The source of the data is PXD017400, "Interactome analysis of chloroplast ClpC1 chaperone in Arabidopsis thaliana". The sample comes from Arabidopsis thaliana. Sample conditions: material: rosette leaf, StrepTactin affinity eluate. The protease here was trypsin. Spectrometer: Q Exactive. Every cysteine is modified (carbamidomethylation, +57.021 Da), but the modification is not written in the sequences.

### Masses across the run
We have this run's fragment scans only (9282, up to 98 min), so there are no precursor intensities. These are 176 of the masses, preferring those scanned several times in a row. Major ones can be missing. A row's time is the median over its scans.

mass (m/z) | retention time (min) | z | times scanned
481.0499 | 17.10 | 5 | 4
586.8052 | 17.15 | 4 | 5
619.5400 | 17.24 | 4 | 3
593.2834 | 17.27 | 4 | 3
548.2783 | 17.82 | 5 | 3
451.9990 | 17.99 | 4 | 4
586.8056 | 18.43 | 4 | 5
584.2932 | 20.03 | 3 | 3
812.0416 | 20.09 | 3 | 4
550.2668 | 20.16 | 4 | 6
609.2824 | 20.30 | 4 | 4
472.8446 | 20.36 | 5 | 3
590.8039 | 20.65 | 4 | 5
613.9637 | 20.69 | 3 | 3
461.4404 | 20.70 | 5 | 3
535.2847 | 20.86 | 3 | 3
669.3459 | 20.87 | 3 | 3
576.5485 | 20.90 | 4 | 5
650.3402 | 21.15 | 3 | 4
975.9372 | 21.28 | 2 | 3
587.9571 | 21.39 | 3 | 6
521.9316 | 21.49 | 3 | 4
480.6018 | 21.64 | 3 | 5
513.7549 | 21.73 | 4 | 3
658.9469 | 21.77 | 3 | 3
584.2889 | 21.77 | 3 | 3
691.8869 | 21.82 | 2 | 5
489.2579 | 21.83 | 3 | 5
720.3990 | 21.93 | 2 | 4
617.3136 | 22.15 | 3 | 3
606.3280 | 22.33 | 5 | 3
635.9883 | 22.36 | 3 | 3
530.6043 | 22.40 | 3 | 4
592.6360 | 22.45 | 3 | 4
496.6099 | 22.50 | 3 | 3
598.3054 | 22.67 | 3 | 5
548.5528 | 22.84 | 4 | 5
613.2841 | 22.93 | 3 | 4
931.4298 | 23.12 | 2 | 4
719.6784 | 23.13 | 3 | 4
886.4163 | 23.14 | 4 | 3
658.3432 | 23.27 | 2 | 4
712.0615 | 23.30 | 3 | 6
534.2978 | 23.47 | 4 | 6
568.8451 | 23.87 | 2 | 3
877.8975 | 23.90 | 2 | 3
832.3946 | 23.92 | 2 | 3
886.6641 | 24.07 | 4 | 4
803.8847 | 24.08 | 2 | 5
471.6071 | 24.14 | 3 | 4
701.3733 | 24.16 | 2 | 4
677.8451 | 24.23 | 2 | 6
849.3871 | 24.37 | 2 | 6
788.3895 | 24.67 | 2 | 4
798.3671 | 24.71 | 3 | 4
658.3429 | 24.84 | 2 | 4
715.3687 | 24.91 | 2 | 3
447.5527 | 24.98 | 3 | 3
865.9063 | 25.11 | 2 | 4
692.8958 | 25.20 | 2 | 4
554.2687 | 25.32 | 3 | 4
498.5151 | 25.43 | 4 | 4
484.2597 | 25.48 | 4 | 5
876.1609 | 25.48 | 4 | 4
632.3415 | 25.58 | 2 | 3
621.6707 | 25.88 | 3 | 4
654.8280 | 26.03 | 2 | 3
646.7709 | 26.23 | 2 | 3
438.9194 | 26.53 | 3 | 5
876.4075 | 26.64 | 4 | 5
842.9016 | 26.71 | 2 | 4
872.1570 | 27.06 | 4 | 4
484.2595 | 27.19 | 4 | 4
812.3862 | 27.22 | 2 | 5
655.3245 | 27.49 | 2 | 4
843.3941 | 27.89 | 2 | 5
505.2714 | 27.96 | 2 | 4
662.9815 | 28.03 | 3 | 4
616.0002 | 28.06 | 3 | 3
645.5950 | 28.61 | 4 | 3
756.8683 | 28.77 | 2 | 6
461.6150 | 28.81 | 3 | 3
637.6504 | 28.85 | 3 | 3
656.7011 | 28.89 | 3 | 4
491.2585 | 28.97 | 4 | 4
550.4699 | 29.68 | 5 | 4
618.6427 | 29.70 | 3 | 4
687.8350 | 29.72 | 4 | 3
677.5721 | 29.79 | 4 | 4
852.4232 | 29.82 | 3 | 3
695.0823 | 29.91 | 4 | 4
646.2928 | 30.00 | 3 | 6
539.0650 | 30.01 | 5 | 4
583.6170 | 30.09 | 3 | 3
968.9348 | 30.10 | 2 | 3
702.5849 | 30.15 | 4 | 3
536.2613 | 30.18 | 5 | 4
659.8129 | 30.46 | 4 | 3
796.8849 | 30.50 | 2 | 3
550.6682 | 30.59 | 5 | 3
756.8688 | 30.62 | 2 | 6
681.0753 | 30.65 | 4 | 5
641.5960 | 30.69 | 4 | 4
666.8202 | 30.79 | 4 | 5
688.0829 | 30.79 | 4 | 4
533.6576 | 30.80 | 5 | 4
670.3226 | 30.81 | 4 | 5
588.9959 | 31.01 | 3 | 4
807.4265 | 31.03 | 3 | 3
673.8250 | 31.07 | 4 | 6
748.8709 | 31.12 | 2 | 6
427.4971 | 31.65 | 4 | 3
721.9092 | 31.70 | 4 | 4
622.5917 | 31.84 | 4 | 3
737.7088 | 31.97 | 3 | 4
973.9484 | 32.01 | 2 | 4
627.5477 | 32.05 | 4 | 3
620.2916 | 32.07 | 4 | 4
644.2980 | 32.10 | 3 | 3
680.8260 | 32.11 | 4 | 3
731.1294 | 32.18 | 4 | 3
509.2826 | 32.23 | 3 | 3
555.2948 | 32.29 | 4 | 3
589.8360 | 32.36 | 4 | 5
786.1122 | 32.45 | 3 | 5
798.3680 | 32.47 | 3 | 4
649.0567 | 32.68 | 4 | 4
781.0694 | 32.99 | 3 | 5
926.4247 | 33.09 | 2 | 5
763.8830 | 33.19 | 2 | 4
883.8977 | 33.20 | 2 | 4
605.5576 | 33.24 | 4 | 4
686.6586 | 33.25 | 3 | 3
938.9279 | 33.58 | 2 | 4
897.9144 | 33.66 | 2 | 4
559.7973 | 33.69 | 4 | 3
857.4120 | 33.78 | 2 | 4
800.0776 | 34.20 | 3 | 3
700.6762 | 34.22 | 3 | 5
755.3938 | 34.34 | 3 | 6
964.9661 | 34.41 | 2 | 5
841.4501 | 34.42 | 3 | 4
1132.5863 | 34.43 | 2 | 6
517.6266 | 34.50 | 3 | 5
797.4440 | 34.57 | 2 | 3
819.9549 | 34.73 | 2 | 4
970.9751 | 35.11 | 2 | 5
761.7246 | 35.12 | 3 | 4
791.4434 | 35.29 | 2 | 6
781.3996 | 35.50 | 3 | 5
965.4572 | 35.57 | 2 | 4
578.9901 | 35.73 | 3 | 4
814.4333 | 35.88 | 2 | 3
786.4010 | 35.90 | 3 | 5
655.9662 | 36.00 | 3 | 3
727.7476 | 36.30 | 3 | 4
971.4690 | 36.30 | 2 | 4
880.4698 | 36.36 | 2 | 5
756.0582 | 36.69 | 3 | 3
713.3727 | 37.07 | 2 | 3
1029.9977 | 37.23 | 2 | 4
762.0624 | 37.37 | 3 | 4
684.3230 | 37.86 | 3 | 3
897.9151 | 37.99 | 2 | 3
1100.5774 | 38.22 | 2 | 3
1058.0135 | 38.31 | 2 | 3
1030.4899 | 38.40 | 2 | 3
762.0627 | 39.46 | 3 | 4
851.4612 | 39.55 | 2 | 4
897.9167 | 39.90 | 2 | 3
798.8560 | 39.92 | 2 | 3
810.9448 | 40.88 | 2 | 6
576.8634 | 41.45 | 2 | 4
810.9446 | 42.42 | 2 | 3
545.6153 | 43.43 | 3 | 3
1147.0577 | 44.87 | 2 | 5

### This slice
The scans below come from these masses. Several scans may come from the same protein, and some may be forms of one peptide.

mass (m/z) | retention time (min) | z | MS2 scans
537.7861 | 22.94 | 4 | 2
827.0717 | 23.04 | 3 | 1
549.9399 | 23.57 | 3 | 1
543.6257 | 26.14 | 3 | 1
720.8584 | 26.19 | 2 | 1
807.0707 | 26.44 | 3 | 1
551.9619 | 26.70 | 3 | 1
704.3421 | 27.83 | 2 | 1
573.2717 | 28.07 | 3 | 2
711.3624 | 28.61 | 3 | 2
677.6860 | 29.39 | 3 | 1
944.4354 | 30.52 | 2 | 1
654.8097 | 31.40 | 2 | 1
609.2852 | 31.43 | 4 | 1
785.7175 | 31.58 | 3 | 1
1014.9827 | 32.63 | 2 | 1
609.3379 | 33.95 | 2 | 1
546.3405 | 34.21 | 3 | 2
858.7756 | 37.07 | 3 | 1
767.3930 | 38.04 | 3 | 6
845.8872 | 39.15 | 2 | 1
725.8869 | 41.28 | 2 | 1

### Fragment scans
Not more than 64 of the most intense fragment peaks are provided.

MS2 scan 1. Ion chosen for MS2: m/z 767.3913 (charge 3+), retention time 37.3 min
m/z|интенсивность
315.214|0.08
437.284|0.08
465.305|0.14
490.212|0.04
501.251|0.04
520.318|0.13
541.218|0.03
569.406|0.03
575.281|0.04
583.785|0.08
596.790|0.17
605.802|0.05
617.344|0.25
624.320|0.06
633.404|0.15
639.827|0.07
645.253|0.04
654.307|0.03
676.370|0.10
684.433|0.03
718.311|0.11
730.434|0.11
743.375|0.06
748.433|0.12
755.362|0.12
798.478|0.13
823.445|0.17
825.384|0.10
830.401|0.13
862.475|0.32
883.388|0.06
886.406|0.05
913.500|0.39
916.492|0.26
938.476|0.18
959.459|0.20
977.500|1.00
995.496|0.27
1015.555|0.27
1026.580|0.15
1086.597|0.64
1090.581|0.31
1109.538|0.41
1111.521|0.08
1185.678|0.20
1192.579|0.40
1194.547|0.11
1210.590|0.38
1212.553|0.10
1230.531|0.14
Matched peaks: no ion series assigned
Peptide: unknown

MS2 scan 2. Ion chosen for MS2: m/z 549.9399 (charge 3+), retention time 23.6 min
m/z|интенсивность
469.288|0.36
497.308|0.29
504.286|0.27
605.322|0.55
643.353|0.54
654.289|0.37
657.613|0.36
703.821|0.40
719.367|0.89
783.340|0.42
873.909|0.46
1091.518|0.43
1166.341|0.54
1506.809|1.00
Matched peaks: 504.286 y4 | 605.322 y5 +T | 719.367 y6 +N | 1091.518 y9 +DEK | 703.821 y11^2+ +WE | 654.289 b5-H2O | 783.340 b6-H2O
Peptide: QLWEDEKNTESLR
Confidence: highly likely, 90%
Source protein: Disease resistance protein RPP2B (RPP2B, F4JT80)

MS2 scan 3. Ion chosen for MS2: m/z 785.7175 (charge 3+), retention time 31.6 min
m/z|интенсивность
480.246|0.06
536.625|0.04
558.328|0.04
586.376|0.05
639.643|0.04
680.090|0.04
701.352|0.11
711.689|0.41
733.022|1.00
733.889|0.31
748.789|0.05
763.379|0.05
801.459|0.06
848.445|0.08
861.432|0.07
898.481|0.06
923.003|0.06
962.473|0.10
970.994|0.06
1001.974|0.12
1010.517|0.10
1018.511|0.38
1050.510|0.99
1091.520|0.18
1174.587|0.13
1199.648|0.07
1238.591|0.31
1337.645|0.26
Matched peaks: 586.376 y5 | 848.445 y7 +DM[Oxidation] | 962.473 y8 +N | 1091.520 y9 +E | 1238.591 y10 +F | 1337.645 y11 +V | 1001.974 y17^2+ | 1050.510 y18^2+ +P | 898.481 y8-CH4SO | 1174.587 y10-CH4SO | 1018.511 y18-CH4SO^2+
Peptide: TGPPSTYADKVFENDM[Oxidation]NIALR
Confidence: highly likely, 90%
Source protein: Leucine--tRNA ligase, cytoplasmic (At1g09620, F4I116)

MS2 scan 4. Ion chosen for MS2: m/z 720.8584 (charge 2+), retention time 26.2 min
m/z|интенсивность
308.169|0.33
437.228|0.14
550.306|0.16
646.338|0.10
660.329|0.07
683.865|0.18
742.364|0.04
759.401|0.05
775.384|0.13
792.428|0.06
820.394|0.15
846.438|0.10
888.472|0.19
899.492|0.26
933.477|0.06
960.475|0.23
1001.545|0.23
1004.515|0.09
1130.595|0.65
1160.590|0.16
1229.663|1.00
Matched peaks: no ion series assigned
Peptide: unknown

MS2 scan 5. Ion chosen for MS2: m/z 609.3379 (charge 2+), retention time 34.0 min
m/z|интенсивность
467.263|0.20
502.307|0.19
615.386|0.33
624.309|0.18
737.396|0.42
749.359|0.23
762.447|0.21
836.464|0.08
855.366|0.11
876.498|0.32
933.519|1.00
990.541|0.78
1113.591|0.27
Matched peaks: 615.386 y5 | 876.498 y7 +NF | 990.541 y8 +N
Peptide: NLNNFLVEVR
Confidence: almost certain, 99%
Source protein: Exportin-4 (At3g04490, A0A1I9LPW2)

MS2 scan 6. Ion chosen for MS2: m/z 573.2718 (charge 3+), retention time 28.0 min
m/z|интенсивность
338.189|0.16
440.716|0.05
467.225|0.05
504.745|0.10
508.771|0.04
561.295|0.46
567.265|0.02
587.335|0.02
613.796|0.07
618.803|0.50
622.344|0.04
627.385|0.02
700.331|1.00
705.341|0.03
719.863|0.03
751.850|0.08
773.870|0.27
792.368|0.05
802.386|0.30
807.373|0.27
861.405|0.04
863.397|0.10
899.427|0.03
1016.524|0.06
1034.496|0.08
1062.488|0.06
Matched peaks: 338.189 y2 +YR | 467.225 y3 +E | 440.716 y7^2+ | 504.745 y8^2+ +Q | 561.295 y9^2+ +L | 618.803 y10^2+ +D | 700.331 y11^2+ +Y | 773.870 y12^2+ +F | 802.386 y13^2+ +G | 792.368 y6-NH3 | 863.397 y7-NH3 | 567.265 p-H2O^3+
Peptide: NGFYDLQAARDEYR
Confidence: almost certain, 99%
Source protein: Leucine--tRNA ligase, cytoplasmic (At1g09620, F4I116)

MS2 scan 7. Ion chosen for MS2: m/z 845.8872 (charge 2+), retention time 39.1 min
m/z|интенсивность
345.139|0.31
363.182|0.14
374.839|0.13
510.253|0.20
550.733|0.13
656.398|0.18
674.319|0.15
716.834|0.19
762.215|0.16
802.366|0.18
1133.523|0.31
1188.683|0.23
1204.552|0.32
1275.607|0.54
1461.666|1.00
Matched peaks: 363.182 y3 +ESK | 510.253 y4 +F | 802.366 y6 +EY | 1133.523 y8 +W[Dioxidation]L | 1204.552 y9 +A | 1275.607 y10 +A | 1461.666 y12 +DA | 345.139 b3 +TQD
Peptide: TQDAAAW[Dioxidation]LEYFESK
Confidence: highly likely, 90%
Source protein: Protein REDUCED CHLOROPLAST COVERAGE 2 (REC2, F4JKH6) (or a close relative)

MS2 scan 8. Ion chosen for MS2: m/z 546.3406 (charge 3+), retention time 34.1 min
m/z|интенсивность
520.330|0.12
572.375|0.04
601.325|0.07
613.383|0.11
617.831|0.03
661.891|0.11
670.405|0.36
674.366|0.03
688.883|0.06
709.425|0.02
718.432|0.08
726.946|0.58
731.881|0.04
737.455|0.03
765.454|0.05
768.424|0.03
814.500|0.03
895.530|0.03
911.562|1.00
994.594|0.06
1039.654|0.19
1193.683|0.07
Matched peaks: 572.375 y5 | 814.500 y7 +EL | 911.562 y8 +P | 1039.654 y9 +K | 520.330 y9^2+ | 613.383 y11^2+ +SV | 670.405 y12^2+ +N | 726.946 y13^2+ +L | 661.891 y12-NH3^2+ | 718.432 y13-NH3^2+ | 709.425 b7-NH3
Peptide: AILNSVKPELLQALK
Confidence: almost certain, 99%
Source protein: ATP synthase subunit alpha, mitochondrial (ATPA, P92549)

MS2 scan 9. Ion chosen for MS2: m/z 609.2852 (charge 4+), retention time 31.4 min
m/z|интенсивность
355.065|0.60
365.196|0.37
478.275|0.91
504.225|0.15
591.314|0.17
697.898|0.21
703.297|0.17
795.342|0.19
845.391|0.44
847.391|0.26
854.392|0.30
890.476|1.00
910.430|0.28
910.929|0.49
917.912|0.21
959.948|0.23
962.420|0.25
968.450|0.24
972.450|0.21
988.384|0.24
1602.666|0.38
Matched peaks: no ion series assigned
Peptide: no confident match

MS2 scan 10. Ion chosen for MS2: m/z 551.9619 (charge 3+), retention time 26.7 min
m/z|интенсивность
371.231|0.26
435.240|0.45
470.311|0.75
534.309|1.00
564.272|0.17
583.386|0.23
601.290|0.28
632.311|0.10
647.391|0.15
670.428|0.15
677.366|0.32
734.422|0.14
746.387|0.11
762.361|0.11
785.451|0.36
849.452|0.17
Matched peaks: 435.240 y3 +LM[Oxidation]R | 534.309 y4 +V | 647.391 y5 +I | 734.422 y6 +S | 849.452 y7 +D | 564.272 b5 | 677.366 b6 +L | 470.311 y4-CH4SO | 670.428 y6-CH4SO | 785.451 y7-CH4SO
Peptide: SANKYLQDSIVLM[Oxidation]R
Confidence: almost certain, 99%
Source protein: Leucine--tRNA ligase, cytoplasmic (At1g09620, F4I116)

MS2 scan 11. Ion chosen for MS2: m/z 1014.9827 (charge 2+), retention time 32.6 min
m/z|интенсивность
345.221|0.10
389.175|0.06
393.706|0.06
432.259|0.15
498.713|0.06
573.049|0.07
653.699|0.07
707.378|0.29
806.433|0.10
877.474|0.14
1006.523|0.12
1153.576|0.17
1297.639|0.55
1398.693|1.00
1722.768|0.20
Matched peaks: 707.378 y6 | 806.433 y7 +V | 877.474 y8 +A | 1006.523 y9 +E | 1153.576 y10 +F | 1297.639 y12 +GS | 1398.693 y13 +T
Peptide: SDVSNQTGSFEAVFQSPTK
Confidence: highly likely, 90%
Source protein: Disease resistance protein RPP2B (RPP2B, F4JT80)

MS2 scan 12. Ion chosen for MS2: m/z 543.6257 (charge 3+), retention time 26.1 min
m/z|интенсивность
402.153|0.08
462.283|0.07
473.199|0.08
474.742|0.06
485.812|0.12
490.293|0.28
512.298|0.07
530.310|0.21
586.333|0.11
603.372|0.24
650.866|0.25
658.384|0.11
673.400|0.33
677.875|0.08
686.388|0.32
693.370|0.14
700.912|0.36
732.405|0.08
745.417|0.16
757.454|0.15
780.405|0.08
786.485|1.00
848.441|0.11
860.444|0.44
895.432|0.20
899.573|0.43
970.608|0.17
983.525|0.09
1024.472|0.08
Matched peaks: 673.400 y5 | 786.485 y6 +L | 899.573 y7 +I | 970.608 y8 +A | 485.812 y8^2+ | 650.866 y11^2+ +TDN | 686.388 y12^2+ +A | 677.875 y12-NH3^2+
Peptide: EQATDNAILEQIRK
Confidence: highly likely, 90%
Source protein: Trigger factor-like protein TIG, Chloroplastic (TIG, Q8S9L5)
Likely also present: RAYVLEDSYNQLR [z=3] - 530.310 y4 | 693.370 y5 | 732.405 b6 | 780.405 y6 | 895.432 y7 | 1024.472 y8

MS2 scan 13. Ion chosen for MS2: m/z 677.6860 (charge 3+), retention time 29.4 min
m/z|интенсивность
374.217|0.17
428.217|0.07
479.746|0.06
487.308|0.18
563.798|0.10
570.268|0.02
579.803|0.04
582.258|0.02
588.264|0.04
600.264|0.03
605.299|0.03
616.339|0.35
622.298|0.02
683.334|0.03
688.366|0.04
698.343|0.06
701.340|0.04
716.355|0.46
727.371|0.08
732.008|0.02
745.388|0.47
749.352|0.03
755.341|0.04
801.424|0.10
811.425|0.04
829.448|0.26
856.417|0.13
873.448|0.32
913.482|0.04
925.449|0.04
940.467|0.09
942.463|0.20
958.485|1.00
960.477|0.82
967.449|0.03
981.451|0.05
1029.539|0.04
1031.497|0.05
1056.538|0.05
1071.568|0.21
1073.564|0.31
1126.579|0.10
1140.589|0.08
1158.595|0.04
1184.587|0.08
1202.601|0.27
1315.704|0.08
Matched peaks: 374.217 y3 +AQR | 487.308 y4 +L | 616.339 y5 +E | 745.388 y6 +E | 873.448 y7 +Q | 960.477 y8 +S | 1073.564 y9 +I | 1202.601 y10 +E | 1315.704 y11 +L | 716.355 b7 | 829.448 b8 +L | 958.485 b9 +E | 479.746 b9^2+ | 1071.568 b10 +I | 1158.595 b11 +S | 579.803 b11^2+ | 727.371 y6-H2O | 856.417 y7-NH3 | 428.217 y7-H2O^2+ | 942.463 y8-H2O | 1056.538 y9-NH3 | 1184.587 y10-H2O | 600.264 b6-NH3 | 698.343 b7-H2O | 811.425 b8-H2O | 940.467 b9-H2O | 1140.589 b11-H2O | 688.366 a7
Peptide: KSDGTQVLEISQEELAQR
Confidence: almost certain, 99%
Source protein: Protein REDUCED CHLOROPLAST COVERAGE 2 (REC2, F4JKH6)

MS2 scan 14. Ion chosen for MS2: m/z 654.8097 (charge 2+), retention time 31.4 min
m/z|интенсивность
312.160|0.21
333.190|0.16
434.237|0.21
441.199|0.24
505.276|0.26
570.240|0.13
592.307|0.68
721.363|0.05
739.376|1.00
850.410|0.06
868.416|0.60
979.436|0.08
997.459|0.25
Matched peaks: 333.190 y3 +GTR | 434.237 y4 +T | 505.276 y5 +A | 592.307 y6 +S | 739.376 y7 +F | 868.416 y8 +E | 997.459 y9 +E | 312.160 b3 +[Gln->pyro-Glu]-QSI | 441.199 b4 +E | 570.240 b5 +E | 721.363 y7-H2O | 850.410 y8-H2O | 979.436 y9-H2O
Peptide: [Gln->pyro-Glu]-QSIEEFSATGTR
Confidence: almost certain, 99%
Source protein: Leucine--tRNA ligase, cytoplasmic (At1g09620, F4I116)

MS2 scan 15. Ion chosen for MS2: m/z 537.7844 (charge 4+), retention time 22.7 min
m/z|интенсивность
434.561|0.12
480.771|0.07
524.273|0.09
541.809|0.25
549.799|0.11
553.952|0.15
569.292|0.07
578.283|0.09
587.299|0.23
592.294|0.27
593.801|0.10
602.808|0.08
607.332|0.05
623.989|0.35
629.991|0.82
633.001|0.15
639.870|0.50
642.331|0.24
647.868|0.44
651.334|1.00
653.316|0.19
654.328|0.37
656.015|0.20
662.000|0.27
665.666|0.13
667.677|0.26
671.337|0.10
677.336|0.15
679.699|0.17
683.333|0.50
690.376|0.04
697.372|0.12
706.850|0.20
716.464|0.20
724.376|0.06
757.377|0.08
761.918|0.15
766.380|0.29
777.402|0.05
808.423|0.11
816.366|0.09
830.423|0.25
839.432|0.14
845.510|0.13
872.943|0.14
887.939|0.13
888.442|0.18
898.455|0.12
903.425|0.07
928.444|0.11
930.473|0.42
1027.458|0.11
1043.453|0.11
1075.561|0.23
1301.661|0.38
Matched peaks: 716.464 y6 | 845.510 y7 +E | 480.771 y8^2+ +D | 1075.561 y9 +D | 602.808 y10^2+ +E | 1301.661 y11 +P | 651.334 y11^2+ | 434.561 y11^3+ | 766.380 y13^2+ +TE | 830.423 y14^2+ +K | 553.952 y14^3+ | 887.939 y15^2+ +D | 592.294 y15^3+ | 629.991 y16^3+ +L | 667.677 y17^3+ +L | 593.801 y10-H2O^2+ | 642.331 y11-H2O^2+ | 706.850 y12-H2O^2+ | 757.377 y13-H2O^2+ | 928.444 b16-H2O^2+ | 888.442 y15^2+ M+1
Peptide: FLLDKTEPEDDEAEKLKK
Confidence: almost certain, 99%
Source protein: Tripeptidyl-peptidase 2 (TPP2, F4JVN6)

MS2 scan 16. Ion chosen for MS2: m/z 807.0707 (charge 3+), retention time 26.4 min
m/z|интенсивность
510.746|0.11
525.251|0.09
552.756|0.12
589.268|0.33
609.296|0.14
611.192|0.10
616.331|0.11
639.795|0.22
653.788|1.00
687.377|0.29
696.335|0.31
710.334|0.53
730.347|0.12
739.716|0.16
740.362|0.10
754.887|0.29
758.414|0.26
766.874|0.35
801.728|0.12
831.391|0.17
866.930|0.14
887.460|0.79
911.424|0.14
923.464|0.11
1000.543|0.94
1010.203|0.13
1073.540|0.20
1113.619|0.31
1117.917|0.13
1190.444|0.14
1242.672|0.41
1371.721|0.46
Matched peaks: 616.331 y5 | 687.377 y6 +A | 758.414 y7 +A | 887.460 y8 +E | 1000.543 y9 +I | 1113.619 y10 +I | 1242.672 y11 +E | 1371.721 y12 +E | 754.887 y13^2+ +H | 866.930 y15^2+ +SH | 923.464 y16^2+ +I | 1073.540 y19^2+ +GDK | 739.716 y20^3+ +A | 911.424 b9 | 589.268 b11^2+ +HE | 653.788 b12^2+ +E | 710.334 b13^2+ +I | 766.874 b14^2+ +I | 831.391 b15^2+ +E
Peptide: SDAGDKISHHEEIIEAANEVVR
Confidence: almost certain, 99%
Source protein: Tripeptidyl-peptidase 2 (TPP2, F4JVN6)

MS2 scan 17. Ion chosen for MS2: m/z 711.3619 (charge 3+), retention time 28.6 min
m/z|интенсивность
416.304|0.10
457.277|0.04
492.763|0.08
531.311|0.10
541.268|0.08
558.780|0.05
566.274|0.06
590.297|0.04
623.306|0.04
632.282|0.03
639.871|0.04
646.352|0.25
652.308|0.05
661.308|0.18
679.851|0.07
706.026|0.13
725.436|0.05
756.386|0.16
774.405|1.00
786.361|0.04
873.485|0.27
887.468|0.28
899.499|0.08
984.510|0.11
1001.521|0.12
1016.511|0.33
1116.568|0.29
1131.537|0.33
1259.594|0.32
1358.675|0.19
Matched peaks: 416.304 y3 +LKR | 646.352 y5 +DD | 774.405 y6 +Q | 873.485 y7 +V | 1116.568 y9 +DQ | 558.780 y9^2+ | 623.306 y10^2+ +E | 679.851 y11^2+ +L | 887.468 b8 | 1016.511 b9 +E | 1131.537 b10 +D | 566.274 b10^2+ | 1259.594 b11 +Q | 1358.675 b12 +V | 984.510 y8-NH3 | 492.763 y8-NH3^2+
Peptide: KGMSQLELEDQVQDDLKR
Confidence: highly likely, 90%
Source protein: Coatomer subunit beta-2 (At4g31490, Q9SV20) (or a close relative)

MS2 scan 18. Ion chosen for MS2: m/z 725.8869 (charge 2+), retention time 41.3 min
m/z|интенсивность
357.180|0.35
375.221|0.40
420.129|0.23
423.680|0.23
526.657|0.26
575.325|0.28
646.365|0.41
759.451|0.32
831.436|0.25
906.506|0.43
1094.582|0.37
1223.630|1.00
Matched peaks: 575.325 y5 | 646.365 y6 +A | 759.451 y7 +I | 906.506 y8 +F | 1094.582 y10 +ST | 1223.630 y11 +E | 357.180 b3 +LNE
Peptide: LNESTFIASLMPK
Confidence: about even, 50%
Competing matches: LNESTFLASLMPK (about even, 50%)
Source protein: Tripeptidyl-peptidase 2 (TPP2, F4JVN6)

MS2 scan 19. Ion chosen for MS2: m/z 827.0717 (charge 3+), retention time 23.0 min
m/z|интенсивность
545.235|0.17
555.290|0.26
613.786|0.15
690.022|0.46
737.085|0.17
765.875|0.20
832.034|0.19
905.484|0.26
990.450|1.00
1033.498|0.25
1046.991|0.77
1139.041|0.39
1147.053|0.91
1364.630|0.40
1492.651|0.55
Matched peaks: 555.290 b6 | 905.484 b10 | 1364.630 b14 | 990.450 b19^2+ | 1046.991 b20^2+ +I | 1147.053 b22^2+ +LS | 1139.041 y22-NH3^2+
Peptide: GKPGQSPGPVSEENQKDDEILSPA
Confidence: highly likely, 90%
Source protein: Protein REDUCED CHLOROPLAST COVERAGE 2 (REC2, F4JKH6)

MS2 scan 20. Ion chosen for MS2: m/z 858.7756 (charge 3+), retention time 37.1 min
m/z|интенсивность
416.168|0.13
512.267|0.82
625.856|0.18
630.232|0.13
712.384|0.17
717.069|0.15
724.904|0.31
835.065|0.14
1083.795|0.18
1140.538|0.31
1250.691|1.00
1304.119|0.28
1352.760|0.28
Matched peaks: 512.267 y4 | 712.384 y6 +TV | 1250.691 y11 | 625.856 y11^2+
Peptide: ATQDQIAYFGQTPSQLLTVPHMK
Confidence: about even, 60%
Source protein: BEACH domain-containing protein C2 (BCHC2, F4IG73), if the peptide is right

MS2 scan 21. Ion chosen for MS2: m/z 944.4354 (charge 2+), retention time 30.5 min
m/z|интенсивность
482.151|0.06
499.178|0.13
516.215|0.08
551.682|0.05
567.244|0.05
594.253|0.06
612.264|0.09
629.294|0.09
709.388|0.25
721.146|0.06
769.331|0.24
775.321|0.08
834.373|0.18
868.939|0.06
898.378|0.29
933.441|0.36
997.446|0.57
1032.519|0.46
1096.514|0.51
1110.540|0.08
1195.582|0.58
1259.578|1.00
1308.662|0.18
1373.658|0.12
Matched peaks: 769.331 y6 | 898.378 y7 +E | 997.446 y8 +V | 1096.514 y9 +V | 1259.578 y10 +Y | 629.294 b6 | 1032.519 y9-CH4SO | 1195.582 y10-CH4SO | 1308.662 y11-CH4SO | 499.178 b5-NH3 | 612.264 b6-NH3
Peptide: SAENNLYVVEGM[Oxidation]QFDR
Confidence: highly likely, 90%
Source protein: Chaperonin 60 subunit beta 2, chloroplastic (CPN60B2, Q9LJE4) (or a close relative)

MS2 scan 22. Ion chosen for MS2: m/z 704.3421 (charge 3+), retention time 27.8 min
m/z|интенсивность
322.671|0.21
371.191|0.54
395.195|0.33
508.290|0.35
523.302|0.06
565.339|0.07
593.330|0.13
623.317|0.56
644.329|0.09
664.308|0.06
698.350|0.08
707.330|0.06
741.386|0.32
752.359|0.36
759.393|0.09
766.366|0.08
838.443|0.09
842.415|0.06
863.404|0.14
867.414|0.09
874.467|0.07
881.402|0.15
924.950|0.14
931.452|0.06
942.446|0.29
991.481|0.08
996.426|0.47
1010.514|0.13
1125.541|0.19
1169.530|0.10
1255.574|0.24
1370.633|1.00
Matched peaks: 644.329 y5 | 322.671 y5^2+ | 741.386 y6 +P | 371.191 y6^2+ | 942.446 y16^2+ | 1370.633 b12 | 867.414 b15-H2O^2+ | 931.452 b16-H2O^2+ | 698.350 p-H2O^3+
Peptide: LNWDDRAVVADDPHFQGR
Confidence: about even, 60%
Source protein: Alpha-amylase 3, chloroplastic (AMY3, Q94A41), if the peptide is right

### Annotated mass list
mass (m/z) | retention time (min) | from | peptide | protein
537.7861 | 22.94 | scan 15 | FLLDKTEPEDDEAEKLKK | TPP2
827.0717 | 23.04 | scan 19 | GKPGQSPGPVSEENQKDDEILSPA | REC2
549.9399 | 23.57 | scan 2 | QLWEDEKNTESLR | RPP2B
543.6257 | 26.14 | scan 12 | EQATDNAILEQIRK | TIG
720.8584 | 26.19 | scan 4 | not assigned | -
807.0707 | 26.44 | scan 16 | SDAGDKISHHEEIIEAANEVVR | TPP2
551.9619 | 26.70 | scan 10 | SANKYLQDSIVLM[Oxidation]R | At1g09620
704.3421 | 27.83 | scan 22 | LNWDDRAVVADDPHFQGR (uncertain) | AMY3, if the peptide is right
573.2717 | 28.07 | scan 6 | NGFYDLQAARDEYR | At1g09620
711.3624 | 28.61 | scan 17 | KGMSQLELEDQVQDDLKR | At4g31490 (or a close relative)
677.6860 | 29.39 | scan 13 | KSDGTQVLEISQEELAQR | REC2
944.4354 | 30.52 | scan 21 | SAENNLYVVEGM[Oxidation]QFDR | CPN60B2 (or a close relative)
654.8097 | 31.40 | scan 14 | [Gln->pyro-Glu]-QSIEEFSATGTR | At1g09620
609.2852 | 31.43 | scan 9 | not assigned | -
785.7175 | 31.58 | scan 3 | TGPPSTYADKVFENDM[Oxidation]NIALR | At1g09620
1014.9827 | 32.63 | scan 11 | SDVSNQTGSFEAVFQSPTK | RPP2B
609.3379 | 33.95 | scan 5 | NLNNFLVEVR | Exportin-4 (A0A1I9LPW2)
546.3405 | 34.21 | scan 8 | AILNSVKPELLQALK | ATPA
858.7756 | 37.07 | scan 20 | ATQDQIAYFGQTPSQLLTVPHMK (uncertain) | BCHC2, if the peptide is right
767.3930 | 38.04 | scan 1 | not assigned | -
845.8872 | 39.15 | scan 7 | TQDAAAW[Dioxidation]LEYFESK | REC2 (or a close relative)
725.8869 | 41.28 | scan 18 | LNESTFIASLMPK (I or L uncertain) | TPP2

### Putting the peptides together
- Scans 2 and 11: 2 peptides of Disease resistance protein RPP2B (RPP2B, F4JT80). These scans cover residues 114-132 and 622-634 of its 1207 residues.
- Scans 3, 6, 10 and 14: 4 peptides of Leucine--tRNA ligase, cytoplasmic (At1g09620, F4I116). These scans cover residues 728-739, 785-805, 822-835 and 898-911 of its 1091 residues.
- Scans 7, 13 and 19: 3 peptides of Protein REDUCED CHLOROPLAST COVERAGE 2 (REC2, F4JKH6). These scans cover residues 440-457, 1101-1114 and 1169-1192 of its 1819 residues. 1 of the peptides could also come from a close relative.
- Scans 15, 16 and 18: 3 peptides of Tripeptidyl-peptidase 2 (TPP2, F4JVN6). These scans cover residues 107-119, 1199-1220 and 1230-1247 of its 1380 residues.